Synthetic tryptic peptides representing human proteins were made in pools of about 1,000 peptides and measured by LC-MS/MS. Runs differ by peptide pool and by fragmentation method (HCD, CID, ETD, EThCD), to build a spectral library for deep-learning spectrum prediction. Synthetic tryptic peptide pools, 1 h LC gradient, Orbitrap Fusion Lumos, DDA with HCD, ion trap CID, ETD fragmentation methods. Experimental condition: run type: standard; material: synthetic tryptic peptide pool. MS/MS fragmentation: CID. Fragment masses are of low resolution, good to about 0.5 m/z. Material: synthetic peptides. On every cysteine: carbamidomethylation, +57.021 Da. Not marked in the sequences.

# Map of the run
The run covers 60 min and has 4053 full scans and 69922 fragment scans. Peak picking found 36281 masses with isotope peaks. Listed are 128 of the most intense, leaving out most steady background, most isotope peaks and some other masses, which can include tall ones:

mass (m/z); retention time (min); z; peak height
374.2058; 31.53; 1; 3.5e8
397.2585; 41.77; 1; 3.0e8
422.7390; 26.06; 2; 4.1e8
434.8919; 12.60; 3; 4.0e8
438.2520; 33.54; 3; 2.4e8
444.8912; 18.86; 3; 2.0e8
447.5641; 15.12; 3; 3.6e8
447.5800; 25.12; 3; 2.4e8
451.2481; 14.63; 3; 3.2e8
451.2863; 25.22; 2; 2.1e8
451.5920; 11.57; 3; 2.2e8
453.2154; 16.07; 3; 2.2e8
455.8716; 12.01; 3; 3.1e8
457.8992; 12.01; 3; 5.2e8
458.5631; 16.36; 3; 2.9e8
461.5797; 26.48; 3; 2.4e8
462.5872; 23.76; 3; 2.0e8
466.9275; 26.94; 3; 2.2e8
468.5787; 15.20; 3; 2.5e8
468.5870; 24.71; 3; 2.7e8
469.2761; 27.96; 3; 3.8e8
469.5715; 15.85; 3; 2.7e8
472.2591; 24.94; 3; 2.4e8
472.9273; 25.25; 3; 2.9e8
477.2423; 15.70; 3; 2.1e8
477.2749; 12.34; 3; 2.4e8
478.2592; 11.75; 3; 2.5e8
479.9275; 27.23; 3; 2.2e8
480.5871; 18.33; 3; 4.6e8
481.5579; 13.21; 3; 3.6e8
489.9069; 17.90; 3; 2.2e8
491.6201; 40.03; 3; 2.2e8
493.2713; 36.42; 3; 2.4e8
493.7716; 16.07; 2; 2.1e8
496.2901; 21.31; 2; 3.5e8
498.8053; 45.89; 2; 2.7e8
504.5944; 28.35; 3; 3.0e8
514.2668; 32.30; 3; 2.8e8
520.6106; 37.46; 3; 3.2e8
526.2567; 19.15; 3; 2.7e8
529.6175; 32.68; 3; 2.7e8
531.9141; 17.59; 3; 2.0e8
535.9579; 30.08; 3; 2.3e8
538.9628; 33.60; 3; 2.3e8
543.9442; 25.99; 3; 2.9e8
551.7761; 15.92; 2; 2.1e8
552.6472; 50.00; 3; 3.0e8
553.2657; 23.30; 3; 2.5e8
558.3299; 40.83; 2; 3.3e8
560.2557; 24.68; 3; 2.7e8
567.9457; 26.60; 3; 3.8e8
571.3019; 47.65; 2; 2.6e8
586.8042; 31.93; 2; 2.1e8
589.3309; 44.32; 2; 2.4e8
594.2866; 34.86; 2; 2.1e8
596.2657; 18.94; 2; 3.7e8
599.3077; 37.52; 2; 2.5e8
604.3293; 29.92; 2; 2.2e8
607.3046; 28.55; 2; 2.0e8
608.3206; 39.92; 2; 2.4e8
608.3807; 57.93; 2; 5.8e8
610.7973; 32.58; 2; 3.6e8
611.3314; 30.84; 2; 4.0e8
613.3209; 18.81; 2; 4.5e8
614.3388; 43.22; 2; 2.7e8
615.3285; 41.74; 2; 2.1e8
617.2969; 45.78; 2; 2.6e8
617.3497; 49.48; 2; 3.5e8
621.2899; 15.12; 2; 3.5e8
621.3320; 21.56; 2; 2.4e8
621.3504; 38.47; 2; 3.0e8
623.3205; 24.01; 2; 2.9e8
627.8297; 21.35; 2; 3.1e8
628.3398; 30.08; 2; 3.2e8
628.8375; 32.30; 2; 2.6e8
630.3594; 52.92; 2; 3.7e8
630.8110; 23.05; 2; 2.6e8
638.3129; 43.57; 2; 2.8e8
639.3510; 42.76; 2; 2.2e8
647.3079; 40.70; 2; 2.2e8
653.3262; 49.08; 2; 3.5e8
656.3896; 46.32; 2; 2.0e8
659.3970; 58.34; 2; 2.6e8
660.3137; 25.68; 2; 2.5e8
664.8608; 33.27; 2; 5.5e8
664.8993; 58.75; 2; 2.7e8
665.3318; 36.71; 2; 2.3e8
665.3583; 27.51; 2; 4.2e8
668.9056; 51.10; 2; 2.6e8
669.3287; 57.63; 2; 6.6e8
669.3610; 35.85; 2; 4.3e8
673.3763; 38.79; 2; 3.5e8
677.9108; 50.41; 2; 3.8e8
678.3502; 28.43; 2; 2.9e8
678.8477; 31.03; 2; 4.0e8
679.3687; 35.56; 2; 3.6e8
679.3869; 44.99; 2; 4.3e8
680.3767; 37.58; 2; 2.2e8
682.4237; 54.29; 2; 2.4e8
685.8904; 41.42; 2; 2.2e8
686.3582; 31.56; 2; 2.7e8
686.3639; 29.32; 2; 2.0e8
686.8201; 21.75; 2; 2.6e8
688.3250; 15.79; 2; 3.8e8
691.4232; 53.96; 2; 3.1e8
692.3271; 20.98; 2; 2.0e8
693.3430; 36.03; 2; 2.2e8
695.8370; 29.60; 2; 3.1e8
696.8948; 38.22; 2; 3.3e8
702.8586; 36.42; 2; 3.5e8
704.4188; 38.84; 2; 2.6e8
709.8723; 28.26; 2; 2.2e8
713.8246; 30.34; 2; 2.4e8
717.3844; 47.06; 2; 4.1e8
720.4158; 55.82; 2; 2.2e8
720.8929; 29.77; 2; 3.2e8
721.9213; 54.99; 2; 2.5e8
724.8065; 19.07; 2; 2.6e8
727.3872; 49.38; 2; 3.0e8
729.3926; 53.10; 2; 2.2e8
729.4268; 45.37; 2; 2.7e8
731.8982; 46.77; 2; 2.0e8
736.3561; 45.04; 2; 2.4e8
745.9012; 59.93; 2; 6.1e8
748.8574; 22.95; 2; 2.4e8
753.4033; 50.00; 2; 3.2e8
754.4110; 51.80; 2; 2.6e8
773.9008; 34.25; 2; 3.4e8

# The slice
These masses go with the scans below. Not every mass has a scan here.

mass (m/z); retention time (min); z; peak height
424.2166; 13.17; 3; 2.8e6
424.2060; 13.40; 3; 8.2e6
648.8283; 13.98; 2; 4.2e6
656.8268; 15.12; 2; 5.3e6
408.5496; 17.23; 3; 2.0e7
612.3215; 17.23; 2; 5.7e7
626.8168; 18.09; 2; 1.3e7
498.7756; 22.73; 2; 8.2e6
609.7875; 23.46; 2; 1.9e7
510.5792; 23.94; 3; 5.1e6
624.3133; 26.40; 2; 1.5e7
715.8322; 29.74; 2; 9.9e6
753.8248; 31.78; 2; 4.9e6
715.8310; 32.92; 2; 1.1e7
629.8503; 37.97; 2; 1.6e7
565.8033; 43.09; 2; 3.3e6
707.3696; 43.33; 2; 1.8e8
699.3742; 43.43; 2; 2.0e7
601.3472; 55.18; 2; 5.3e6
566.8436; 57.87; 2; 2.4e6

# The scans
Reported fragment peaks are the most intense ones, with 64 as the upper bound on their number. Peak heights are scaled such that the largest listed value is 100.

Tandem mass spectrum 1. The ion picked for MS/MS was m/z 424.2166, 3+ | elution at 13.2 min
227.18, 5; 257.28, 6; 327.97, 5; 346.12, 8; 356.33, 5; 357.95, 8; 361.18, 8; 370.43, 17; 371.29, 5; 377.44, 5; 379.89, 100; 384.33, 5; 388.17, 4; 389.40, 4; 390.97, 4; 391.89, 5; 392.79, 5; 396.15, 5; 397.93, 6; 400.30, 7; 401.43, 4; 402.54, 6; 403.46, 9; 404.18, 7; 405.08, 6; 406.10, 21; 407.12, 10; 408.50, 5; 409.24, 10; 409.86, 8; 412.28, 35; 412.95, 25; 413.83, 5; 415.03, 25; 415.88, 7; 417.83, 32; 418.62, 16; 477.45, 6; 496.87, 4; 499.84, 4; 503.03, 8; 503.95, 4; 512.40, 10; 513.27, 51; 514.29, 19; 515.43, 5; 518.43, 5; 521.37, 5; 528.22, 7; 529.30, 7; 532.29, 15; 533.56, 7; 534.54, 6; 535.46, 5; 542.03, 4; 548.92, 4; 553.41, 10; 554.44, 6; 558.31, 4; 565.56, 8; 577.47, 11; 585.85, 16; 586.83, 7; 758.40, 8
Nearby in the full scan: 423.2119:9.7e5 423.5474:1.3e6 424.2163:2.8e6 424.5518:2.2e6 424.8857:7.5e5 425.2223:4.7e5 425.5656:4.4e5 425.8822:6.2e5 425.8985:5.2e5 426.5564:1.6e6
Identified fragments:
346.12 → y4
532.29 → y6
758.40 → y8
379.89 → y8++
384.33 → b4
513.27 → b5
370.43 → b7++
514.29 → b5 iso1
Leading candidate: KASPEPEGEAAGK
Chance of being right: 0.90

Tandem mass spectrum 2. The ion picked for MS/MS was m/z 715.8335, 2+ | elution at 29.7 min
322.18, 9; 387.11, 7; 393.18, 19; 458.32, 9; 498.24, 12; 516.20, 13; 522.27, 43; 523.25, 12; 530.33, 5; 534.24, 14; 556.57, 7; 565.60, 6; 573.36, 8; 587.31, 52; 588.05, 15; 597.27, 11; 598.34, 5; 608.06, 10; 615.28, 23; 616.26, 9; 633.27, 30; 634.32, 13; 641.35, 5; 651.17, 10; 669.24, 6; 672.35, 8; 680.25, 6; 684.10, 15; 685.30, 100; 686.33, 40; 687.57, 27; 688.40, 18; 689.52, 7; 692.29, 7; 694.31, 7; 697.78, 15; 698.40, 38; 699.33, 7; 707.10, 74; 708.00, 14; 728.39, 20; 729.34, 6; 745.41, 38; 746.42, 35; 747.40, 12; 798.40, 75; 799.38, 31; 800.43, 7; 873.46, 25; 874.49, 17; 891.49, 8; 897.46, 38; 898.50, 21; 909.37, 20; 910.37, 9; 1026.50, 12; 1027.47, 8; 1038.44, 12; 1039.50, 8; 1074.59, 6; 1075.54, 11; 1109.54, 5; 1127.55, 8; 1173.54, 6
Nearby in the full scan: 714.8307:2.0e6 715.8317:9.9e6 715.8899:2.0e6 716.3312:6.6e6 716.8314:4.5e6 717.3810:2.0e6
Identified fragments:
322.18 → y2
393.18 → y3
522.27 → y4
685.30 → y5
798.40 → y6
897.46 → y7
1026.50 → y8
1127.55 → y9
534.24 → b5
633.27 → b6
909.37 → b8
1038.44 → b9
387.11 → b4-H2O
516.20 → b5-H2O
615.28 → b6-H2O
728.39 → b7-H2O
891.49 → b8-H2O
707.10 → precursor-H2O++
523.25 → y4 iso1
616.26 → b6-H2O iso1
634.32 → b6 iso1
686.33 → y5 iso1
799.38 → y6 iso1
898.50 → y7 iso1
910.37 → b8 iso1
1027.47 → y8 iso1
1039.50 → b9 iso1
Leading candidate: DSTTEVIYEAM(+15.99)R
Chance of being right: 0.99

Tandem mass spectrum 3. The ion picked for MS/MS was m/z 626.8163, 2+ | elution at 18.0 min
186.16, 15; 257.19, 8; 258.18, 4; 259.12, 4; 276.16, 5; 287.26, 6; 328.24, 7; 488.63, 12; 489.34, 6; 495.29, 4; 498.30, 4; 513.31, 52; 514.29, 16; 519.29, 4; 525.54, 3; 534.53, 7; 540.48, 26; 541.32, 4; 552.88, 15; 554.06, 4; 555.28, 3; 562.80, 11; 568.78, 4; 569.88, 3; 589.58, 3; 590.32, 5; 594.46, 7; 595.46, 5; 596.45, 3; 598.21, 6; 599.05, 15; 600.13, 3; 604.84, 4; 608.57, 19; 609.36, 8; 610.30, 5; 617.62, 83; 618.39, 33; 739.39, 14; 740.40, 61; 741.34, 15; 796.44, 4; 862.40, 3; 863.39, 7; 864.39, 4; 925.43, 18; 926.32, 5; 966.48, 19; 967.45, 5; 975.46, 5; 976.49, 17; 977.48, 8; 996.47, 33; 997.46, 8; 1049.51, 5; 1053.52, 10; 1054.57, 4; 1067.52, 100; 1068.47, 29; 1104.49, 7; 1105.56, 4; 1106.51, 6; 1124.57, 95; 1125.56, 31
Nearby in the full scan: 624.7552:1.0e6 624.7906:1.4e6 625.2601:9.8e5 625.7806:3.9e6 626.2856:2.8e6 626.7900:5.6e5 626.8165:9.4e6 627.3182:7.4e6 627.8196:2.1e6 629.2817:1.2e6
Identified fragments: nothing assigned
Leading candidate: none found

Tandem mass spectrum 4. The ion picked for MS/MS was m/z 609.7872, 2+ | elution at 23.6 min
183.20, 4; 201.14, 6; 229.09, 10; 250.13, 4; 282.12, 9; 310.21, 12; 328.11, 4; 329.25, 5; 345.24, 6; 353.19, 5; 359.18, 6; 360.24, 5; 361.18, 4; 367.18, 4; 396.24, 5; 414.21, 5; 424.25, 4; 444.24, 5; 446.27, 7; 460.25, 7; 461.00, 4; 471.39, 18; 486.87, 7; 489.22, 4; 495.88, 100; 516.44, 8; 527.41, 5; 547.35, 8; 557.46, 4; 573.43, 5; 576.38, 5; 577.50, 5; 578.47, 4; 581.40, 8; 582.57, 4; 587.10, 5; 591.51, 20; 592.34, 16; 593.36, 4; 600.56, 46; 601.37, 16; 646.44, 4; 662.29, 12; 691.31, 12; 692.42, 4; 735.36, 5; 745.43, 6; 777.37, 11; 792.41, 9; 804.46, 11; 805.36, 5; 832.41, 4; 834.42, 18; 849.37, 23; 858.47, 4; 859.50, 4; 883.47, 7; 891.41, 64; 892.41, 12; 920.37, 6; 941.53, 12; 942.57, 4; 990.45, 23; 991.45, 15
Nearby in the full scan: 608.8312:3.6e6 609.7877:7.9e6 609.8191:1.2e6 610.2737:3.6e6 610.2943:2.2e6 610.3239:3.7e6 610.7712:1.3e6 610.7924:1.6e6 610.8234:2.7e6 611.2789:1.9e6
Identified fragments:
345.24 → y3
460.25 → y4
547.35 → y5
662.29 → y6
777.37 → y7
834.42 → y8
891.41 → y9
446.27 → y9++
990.45 → y10
495.88 → y10++
229.09 → b2
328.11 → b3
310.21 → b3-H2O
367.18 → b4-H2O
424.25 → b5-H2O
201.14 → a2
414.21 → a5
600.56 → precursor-H2O++
892.41 → y9 iso1
991.45 → y10 iso1
Leading candidate: EVVGGDDSDGLR
Chance of being right: 0.99

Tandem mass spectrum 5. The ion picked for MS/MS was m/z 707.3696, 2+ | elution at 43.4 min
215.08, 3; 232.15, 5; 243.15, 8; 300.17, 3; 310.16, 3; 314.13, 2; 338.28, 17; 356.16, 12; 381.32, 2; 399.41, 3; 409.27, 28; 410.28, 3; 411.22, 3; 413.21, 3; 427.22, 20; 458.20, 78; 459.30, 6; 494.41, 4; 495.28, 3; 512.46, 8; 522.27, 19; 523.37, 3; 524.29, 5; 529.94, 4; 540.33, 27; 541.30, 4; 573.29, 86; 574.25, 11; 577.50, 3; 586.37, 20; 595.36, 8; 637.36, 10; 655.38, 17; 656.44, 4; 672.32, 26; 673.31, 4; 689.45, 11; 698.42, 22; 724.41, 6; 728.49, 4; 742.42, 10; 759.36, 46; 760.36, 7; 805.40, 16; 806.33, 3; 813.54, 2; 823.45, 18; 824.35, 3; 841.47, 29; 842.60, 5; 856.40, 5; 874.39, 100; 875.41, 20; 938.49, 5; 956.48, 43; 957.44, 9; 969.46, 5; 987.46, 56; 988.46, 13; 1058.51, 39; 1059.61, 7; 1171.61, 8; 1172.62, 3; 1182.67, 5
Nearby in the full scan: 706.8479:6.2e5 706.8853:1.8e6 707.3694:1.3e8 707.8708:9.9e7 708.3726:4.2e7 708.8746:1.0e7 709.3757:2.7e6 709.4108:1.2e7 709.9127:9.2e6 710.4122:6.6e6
Identified fragments:
232.15 → y2
458.20 → y4
573.29 → y5
672.32 → y6
759.36 → y7
874.39 → y8
987.46 → y9
494.41 → y9++
1058.51 → y10
529.94 → y10++
1171.61 → y11
586.37 → y11++
243.15 → b2
356.16 → b3
427.22 → b4
540.33 → b5
655.38 → b6
742.42 → b7
841.47 → b8
956.48 → b9
1182.67 → b11
856.40 → y8-H2O
969.46 → y9-H2O
338.28 → b3-H2O
409.27 → b4-H2O
522.27 → b5-H2O
637.36 → b6-H2O
724.41 → b7-H2O
823.45 → b8-H2O
938.49 → b9-H2O
813.54 → a8
698.42 → precursor-H2O++
410.28 → b4-H2O iso1
459.30 → y4 iso1
523.37 → b5-H2O iso1
541.30 → b5 iso1
574.25 → y5 iso1
656.44 → b6 iso1
673.31 → y6 iso1
760.36 → y7 iso1
824.35 → b8-H2O iso1
842.60 → b8 iso1
875.41 → y8 iso1
957.44 → b9 iso1
988.46 → y9 iso1
1059.61 → y10 iso1
1172.62 → y11 iso1
Leading candidate: ELLALDSVDPEGR
Chance of being right: 0.99

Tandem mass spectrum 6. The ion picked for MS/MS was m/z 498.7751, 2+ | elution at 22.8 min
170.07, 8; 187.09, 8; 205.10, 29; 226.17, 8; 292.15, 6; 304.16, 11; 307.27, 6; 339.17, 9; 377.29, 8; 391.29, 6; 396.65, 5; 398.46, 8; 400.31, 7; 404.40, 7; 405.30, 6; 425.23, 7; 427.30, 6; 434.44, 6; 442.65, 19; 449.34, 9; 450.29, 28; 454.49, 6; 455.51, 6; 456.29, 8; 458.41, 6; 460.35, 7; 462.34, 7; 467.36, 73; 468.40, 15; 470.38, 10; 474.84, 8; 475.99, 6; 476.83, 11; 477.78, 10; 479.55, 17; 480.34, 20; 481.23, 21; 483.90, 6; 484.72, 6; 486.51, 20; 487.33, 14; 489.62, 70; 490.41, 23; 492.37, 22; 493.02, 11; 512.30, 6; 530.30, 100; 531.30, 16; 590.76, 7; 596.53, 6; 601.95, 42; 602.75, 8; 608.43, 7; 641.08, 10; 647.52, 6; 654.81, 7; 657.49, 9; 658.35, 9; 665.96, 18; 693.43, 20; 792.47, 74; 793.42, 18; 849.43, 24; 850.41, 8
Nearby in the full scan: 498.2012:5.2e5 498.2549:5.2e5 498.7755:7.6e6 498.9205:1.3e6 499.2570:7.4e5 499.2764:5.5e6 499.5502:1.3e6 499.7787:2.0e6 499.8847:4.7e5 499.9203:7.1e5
Identified fragments:
205.10 → y2
304.16 → y3
530.30 → y5
658.35 → y6
226.17 → b2
339.17 → b3
467.36 → b4
693.43 → b6
792.47 → b7
849.43 → b8
187.09 → y2-H2O
512.30 → y5-H2O
449.34 → b4-H2O
450.29 → b4-NH3
489.62 → precursor-H2O++
468.40 → b4 iso1
531.30 → y5 iso1
793.42 → b7 iso1
Leading candidate: KPLQPEVGE
Chance of being right: 0.99

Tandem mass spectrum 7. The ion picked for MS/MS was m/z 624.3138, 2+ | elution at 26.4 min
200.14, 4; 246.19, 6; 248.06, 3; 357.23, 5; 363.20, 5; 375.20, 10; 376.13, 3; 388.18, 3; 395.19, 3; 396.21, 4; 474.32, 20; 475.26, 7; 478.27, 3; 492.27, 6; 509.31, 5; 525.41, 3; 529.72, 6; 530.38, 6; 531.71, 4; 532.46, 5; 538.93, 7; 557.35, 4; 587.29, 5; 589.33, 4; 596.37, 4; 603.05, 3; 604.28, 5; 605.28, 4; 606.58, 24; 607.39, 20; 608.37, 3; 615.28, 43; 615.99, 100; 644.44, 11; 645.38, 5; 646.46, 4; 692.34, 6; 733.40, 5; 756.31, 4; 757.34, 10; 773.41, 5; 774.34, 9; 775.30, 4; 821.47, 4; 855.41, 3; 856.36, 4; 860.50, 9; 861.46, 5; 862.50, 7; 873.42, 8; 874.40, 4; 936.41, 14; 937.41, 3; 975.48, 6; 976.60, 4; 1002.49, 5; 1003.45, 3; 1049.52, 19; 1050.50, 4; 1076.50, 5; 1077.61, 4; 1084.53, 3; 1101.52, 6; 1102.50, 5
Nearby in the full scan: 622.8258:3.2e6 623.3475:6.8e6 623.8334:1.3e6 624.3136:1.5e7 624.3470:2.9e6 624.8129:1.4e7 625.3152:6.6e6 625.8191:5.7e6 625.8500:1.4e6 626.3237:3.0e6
Identified fragments:
246.19 → y2
375.20 → y3
474.32 → y4
644.44 → y6
773.41 → y7
860.50 → y8
975.48 → y9
1076.50 → y10
388.18 → b4
604.28 → b6
774.34 → b8
873.42 → b9
1002.49 → b10
1101.52 → b11
357.23 → y3-H2O
756.31 → b8-H2O
757.34 → b8-NH3
855.41 → b9-H2O
856.36 → b9-NH3
1084.53 → b11-NH3
615.28 → precursor-H2O++
376.13 → y3 iso1
645.38 → y6 iso1
775.30 → b8 iso1
861.46 → y8 iso1
874.40 → b9 iso1
976.60 → y9 iso1
1003.45 → b10 iso1
1077.61 → y10 iso1
1102.50 → b11 iso1
Leading candidate: GNTDSEGIVEVK
Chance of being right: 0.99

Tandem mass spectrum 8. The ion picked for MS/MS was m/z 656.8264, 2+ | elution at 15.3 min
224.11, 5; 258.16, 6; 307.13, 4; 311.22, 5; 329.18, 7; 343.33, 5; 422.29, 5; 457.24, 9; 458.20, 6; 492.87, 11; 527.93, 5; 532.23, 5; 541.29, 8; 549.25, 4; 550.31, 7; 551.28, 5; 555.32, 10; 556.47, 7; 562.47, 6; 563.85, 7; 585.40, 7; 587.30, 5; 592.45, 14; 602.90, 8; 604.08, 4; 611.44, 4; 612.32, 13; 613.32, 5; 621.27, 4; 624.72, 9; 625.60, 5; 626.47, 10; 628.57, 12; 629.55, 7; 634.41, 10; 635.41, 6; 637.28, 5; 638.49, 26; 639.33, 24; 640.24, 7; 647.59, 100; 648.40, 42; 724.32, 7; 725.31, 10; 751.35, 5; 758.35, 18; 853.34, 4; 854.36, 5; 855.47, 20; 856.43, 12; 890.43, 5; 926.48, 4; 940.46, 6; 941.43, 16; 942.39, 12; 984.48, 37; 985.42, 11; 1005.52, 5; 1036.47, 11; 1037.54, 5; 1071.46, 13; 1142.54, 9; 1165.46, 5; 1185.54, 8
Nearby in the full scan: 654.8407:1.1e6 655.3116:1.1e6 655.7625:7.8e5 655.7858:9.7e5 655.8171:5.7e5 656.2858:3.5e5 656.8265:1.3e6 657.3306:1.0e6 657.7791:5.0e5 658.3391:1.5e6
Identified fragments:
532.23 → y6
758.35 → y8
984.48 → y10
492.87 → y10++
1071.46 → y11
1142.54 → y12
555.32 → b5
258.16 → y3-NH3
457.24 → y5-H2O
224.11 → b2-H2O
311.22 → b3-H2O
634.41 → b6-H2O
647.59 → precursor-H2O++
985.42 → y10 iso1
Leading candidate: (+42.01)-KASPEPEGEAAGK
Chance of being right: 0.40

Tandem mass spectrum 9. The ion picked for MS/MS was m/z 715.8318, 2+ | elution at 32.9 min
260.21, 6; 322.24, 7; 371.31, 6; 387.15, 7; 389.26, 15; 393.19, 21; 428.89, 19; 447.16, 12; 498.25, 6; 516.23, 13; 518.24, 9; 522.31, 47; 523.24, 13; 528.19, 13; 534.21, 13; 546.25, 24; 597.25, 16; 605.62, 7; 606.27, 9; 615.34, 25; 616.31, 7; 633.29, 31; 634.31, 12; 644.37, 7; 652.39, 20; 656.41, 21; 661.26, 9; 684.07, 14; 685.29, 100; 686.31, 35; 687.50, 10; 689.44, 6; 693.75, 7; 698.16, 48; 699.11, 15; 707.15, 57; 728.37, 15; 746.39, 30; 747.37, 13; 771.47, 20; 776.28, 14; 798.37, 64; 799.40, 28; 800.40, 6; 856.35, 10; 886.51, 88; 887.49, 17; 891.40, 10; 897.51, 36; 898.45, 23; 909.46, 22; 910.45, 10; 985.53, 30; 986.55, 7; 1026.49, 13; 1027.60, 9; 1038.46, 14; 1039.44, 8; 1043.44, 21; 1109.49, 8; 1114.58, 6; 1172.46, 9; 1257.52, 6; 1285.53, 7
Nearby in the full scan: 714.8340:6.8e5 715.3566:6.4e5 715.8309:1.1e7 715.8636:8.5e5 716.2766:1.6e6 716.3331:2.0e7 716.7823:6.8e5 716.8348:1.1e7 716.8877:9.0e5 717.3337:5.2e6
The same precursor as scan 2, but 3 min later. Recurring here: scan 2's b9, y2, y3, y4, y5, y6, y7 and y8.
Identified fragments:
322.24 → y2
393.19 → y3
522.31 → y4
685.29 → y5
798.37 → y6
897.51 → y7
1026.49 → y8
534.21 → b5
633.29 → b6
746.39 → b7
909.46 → b8
1038.46 → b9
1109.49 → b10
387.15 → b4-H2O
516.23 → b5-H2O
728.37 → b7-H2O
891.40 → b8-H2O
707.15 → precursor-H2O++
523.24 → y4 iso1
634.31 → b6 iso1
686.31 → y5 iso1
747.37 → b7 iso1
799.40 → y6 iso1
898.45 → y7 iso1
910.45 → b8 iso1
1027.60 → y8 iso1
1039.44 → b9 iso1
Leading candidate: DSTTEVIYEAM(+15.99)R
Chance of being right: 0.99

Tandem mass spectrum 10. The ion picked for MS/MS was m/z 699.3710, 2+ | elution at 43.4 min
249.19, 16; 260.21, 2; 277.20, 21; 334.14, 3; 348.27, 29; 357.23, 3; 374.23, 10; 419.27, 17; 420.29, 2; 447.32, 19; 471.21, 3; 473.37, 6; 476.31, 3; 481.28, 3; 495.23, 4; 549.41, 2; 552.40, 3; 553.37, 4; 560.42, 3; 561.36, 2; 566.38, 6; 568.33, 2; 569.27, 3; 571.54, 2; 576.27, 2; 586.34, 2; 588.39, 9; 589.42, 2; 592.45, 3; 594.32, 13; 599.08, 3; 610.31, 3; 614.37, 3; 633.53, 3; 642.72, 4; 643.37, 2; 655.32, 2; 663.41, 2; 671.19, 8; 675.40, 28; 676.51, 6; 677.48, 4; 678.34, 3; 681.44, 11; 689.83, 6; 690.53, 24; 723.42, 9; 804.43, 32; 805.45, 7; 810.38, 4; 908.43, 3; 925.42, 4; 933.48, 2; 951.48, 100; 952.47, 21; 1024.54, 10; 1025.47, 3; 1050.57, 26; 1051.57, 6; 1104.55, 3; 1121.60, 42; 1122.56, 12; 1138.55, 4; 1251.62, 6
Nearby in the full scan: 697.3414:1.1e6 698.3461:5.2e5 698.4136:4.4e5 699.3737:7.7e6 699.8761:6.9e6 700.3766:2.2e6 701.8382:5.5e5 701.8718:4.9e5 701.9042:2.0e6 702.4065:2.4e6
Identified fragments:
260.21 → y2
374.23 → y3
473.37 → y4
588.39 → y5
675.40 → y6
804.43 → y7
951.48 → y8
476.31 → y8++
1050.57 → y9
1121.60 → y10
277.20 → b2
348.27 → b3
447.32 → b4
594.32 → b5
723.42 → b6
810.38 → b7
925.42 → b8
1024.54 → b9
1138.55 → b10
1251.62 → b11
357.23 → y3-NH3
933.48 → y8-H2O
1104.55 → y10-NH3
576.27 → b5-H2O
249.19 → a2
419.27 → a4
566.38 → a5
690.53 → precursor-H2O++
589.42 → y5 iso1
676.51 → y6 iso1
805.45 → y7 iso1
952.47 → y8 iso1
1025.47 → b9 iso1
1051.57 → y9 iso1
1122.56 → y10 iso1
Leading candidate: IYAVFESDVNLK
Chance of being right: 0.99

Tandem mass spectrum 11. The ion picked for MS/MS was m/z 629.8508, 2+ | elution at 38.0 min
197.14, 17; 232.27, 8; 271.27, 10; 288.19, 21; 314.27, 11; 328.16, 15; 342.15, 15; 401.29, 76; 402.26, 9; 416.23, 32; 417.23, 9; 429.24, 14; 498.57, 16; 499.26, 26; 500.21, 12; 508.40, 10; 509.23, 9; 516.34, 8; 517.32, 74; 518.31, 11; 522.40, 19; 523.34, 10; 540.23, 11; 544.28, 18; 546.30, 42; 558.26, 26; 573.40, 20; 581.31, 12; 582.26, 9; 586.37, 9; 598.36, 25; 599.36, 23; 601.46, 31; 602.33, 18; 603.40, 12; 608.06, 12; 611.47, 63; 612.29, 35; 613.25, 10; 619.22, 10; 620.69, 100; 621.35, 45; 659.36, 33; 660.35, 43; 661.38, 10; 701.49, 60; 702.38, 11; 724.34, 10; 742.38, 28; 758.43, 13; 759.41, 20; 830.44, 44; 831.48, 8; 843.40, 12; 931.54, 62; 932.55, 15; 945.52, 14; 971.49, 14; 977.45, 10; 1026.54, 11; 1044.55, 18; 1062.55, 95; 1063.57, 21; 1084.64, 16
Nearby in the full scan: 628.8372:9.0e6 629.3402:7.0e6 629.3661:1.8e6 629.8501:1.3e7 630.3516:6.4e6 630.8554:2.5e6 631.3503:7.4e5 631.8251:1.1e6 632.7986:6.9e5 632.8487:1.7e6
Identified fragments:
288.19 → y2
416.23 → y3
517.32 → y4
701.49 → y6
830.44 → y7
931.54 → y8
1062.55 → y9
581.31 → y10++
197.14 → b2
328.16 → b3
429.24 → b4
558.26 → b5
742.38 → b7
843.40 → b8
971.49 → b9
1084.64 → b10
499.26 → y4-H2O
1044.55 → y9-H2O
540.23 → b5-H2O
724.34 → b7-H2O
620.69 → precursor-H2O++
417.23 → y3 iso1
518.31 → y4 iso1
702.38 → y6 iso1
831.48 → y7 iso1
932.55 → y8 iso1
1063.57 → y9 iso1
Leading candidate: PVMTEAITQIR
Chance of being right: 0.99

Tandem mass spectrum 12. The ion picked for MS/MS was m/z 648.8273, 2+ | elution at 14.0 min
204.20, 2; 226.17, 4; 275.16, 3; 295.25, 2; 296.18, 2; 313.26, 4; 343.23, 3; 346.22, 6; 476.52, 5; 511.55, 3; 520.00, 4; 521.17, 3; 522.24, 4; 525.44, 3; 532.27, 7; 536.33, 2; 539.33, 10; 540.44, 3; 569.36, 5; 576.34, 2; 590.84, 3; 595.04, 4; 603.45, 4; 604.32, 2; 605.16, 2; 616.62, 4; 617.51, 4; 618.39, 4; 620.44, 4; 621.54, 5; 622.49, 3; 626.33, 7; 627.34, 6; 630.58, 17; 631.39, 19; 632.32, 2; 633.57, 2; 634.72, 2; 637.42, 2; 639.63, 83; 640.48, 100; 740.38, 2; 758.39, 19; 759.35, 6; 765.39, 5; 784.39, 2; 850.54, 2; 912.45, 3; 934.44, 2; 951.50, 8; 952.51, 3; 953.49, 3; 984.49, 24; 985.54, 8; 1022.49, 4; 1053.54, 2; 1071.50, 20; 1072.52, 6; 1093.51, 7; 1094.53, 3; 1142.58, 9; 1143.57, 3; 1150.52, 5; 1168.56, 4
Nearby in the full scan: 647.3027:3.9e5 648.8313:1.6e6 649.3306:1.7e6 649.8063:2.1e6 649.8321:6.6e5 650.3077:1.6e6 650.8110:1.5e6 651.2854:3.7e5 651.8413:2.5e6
Against scan 1, the neutral mass is about 26.01 Da heavier. Shared peaks include scan 1's y4, y6 and y8. Shifted by that mass: that scan's b5 to 539.33.
Identified fragments:
204.20 → y2
275.16 → y3
346.22 → y4
532.27 → y6
758.39 → y8
984.49 → y10
1071.50 → y11
1142.58 → y12
226.17 → b2
313.26 → b3
539.33 → b5
765.39 → b7
951.50 → b9
1022.49 → b10
1093.51 → b11
1150.52 → b12
740.38 → y8-H2O
1053.54 → y11-H2O
295.25 → b3-H2O
296.18 → b3-NH3
522.24 → b5-NH3
618.39 → b6-H2O
934.44 → b9-NH3
639.63 → precursor-H2O++
540.44 → b5 iso1
759.35 → y8 iso1
952.51 → b9 iso1
985.54 → y10 iso1
1072.52 → y11 iso1
1094.53 → b11 iso1
1143.57 → y12 iso1
Leading candidate: (+26.02)-KASPEPEGEAAGK
Chance of being right: 0.80

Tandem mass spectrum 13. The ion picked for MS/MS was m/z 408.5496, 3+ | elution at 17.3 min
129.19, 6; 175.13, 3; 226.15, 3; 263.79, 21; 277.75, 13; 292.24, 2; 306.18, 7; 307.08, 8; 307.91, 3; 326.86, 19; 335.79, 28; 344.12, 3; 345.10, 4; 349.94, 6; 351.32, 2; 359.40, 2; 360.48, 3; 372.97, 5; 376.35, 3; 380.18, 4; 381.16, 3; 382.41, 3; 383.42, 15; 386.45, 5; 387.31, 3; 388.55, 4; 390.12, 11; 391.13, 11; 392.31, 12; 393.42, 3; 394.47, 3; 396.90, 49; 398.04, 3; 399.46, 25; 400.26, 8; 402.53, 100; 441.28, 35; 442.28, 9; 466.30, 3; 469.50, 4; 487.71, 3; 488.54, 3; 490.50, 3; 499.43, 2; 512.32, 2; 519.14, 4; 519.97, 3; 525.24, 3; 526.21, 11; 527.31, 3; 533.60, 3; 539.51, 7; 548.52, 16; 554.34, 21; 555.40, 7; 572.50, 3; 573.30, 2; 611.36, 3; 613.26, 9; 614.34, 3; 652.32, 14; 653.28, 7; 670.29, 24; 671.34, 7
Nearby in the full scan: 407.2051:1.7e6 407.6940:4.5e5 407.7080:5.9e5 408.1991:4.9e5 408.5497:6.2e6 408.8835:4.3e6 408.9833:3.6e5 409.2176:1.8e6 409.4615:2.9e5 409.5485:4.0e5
Identified fragments:
526.21 → y4
263.79 → y4++
613.26 → y5
307.08 → y5++
670.29 → y6
335.79 → y6++
392.31 → y7++
548.52 → y11++
226.15 → b2
441.28 → b5
554.34 → b6
277.75 → b6++
611.36 → b7
306.18 → b7++
380.18 → y3-NH3
652.32 → y6-H2O
326.86 → y6-H2O++
383.42 → y7-H2O++
402.53 → precursor-H2O+++
442.28 → b5 iso1
527.31 → y4 iso1
555.40 → b6 iso1
614.34 → y5 iso1
671.34 → y6 iso1
Leading candidate: KPSGALGSESYK
Chance of being right: 0.99

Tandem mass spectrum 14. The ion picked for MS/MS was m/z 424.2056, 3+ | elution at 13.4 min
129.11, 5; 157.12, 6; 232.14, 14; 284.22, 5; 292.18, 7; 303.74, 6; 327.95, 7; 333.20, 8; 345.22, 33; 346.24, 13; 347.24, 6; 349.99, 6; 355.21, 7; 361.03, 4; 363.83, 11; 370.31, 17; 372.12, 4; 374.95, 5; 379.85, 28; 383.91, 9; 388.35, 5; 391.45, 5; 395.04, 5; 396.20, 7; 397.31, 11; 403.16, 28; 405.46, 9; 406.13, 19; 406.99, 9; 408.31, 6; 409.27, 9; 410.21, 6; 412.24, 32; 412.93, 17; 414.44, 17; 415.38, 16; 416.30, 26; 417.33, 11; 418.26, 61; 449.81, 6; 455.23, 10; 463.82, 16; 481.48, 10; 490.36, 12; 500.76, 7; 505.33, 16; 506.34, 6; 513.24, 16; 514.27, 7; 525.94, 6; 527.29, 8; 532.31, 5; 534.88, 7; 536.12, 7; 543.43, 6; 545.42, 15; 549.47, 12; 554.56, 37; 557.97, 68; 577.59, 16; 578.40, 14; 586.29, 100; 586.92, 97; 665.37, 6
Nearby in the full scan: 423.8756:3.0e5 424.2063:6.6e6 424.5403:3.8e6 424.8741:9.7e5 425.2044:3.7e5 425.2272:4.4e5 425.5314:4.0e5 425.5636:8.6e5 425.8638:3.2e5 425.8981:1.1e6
Identified fragments:
232.14 → y2
345.22 → y3
416.30 → y4
545.42 → y5
500.76 → y9++
557.97 → y10++
586.29 → y11++
363.83 → b7++
463.82 → b9++
129.11 → a2
527.29 → y5-H2O or a5
Leading candidate: VGNM(+15.99)HGNEALGR
Chance of being right: 0.99

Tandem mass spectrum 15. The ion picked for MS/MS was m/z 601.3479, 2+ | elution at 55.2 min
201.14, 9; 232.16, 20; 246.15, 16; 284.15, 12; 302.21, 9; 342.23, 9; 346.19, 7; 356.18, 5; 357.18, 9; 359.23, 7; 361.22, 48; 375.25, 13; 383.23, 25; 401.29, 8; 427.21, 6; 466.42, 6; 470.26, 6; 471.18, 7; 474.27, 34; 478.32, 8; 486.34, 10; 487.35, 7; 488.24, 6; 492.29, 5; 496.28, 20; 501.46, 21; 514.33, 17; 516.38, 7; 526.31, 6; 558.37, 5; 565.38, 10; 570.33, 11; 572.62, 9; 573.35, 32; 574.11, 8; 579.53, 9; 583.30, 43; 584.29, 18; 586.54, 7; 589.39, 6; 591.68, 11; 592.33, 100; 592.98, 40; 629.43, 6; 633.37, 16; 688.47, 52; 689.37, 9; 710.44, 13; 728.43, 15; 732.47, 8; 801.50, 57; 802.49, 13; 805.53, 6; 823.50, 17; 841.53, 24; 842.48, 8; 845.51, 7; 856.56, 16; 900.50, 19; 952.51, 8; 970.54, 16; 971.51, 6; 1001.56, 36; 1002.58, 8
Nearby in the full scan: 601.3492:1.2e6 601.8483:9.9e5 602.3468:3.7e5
Identified fragments:
232.16 → y2
361.22 → y3
474.27 → y4
573.35 → y5
688.47 → y6
801.50 → y7
900.50 → y8
1001.56 → y9
501.46 → y9++
201.14 → b2
302.21 → b3
401.29 → b4
514.33 → b5
629.43 → b6
728.43 → b7
841.53 → b8
970.54 → b9
492.29 → y9-H2O++
284.15 → b3-H2O
383.23 → b4-H2O
496.28 → b5-H2O
710.44 → b7-H2O
823.50 → b8-H2O
952.51 → b9-H2O
486.34 → a5
592.33 → precursor-H2O++
689.37 → y6 iso1
802.49 → y7 iso1
842.48 → b8 iso1
971.51 → b9 iso1
1002.58 → y9 iso1
Leading candidate: SLTVLDVLEGR
Chance of being right: 0.99

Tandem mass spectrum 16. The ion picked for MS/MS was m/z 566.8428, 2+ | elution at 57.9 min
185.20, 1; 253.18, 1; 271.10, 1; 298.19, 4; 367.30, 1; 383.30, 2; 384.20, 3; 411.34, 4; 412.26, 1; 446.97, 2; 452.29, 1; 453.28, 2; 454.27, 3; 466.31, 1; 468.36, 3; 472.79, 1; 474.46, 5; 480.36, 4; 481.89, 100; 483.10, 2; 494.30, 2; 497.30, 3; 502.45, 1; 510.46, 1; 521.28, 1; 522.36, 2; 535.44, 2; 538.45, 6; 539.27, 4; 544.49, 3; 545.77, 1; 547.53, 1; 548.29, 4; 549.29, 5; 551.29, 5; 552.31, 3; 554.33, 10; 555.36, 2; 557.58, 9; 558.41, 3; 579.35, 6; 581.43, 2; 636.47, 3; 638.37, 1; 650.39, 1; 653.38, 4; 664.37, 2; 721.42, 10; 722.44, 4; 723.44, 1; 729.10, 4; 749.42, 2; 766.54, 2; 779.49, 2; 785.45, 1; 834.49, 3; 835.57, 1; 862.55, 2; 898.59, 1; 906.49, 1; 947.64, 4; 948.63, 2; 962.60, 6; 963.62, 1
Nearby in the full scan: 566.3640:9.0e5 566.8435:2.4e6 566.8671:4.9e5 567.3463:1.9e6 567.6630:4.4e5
Identified fragments:
384.20 → y3
497.30 → y4
554.33 → y5
653.38 → y6
766.54 → y7
962.60 → y9
481.89 → y9++
538.45 → y10++
480.36 → b5
579.35 → b6
636.47 → b7
749.42 → b8
862.55 → b9
721.42 → a8
557.58 → precursor-H2O++
555.36 → y5 iso1
963.62 → y9 iso1
Leading candidate: GIPVLVGLLDH
Chance of being right: 0.99

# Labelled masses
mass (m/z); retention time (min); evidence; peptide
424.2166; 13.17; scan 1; KASPEPEGEAAGK
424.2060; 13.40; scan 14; VGNM(+15.99)HGNEALGR
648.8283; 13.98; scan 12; (+26.02)-KASPEPEGEAAGK (uncertain)
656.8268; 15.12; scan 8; (+42.01)-KASPEPEGEAAGK (only a guess)
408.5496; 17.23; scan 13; KPSGALGSESYK
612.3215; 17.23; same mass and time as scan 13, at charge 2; KPSGALGSESYK
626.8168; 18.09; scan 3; unknown
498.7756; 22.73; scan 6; KPLQPEVGE
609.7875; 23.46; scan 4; EVVGGDDSDGLR
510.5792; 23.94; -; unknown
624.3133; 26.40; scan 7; GNTDSEGIVEVK
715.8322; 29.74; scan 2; DSTTEVIYEAM(+15.99)R
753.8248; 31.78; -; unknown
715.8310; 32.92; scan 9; DSTTEVIYEAM(+15.99)R
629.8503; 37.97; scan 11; PVMTEAITQIR
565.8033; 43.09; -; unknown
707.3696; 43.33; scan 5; ELLALDSVDPEGR
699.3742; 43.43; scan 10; IYAVFESDVNLK
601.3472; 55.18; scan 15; SLTVLDVLEGR
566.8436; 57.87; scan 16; GIPVLVGLLDH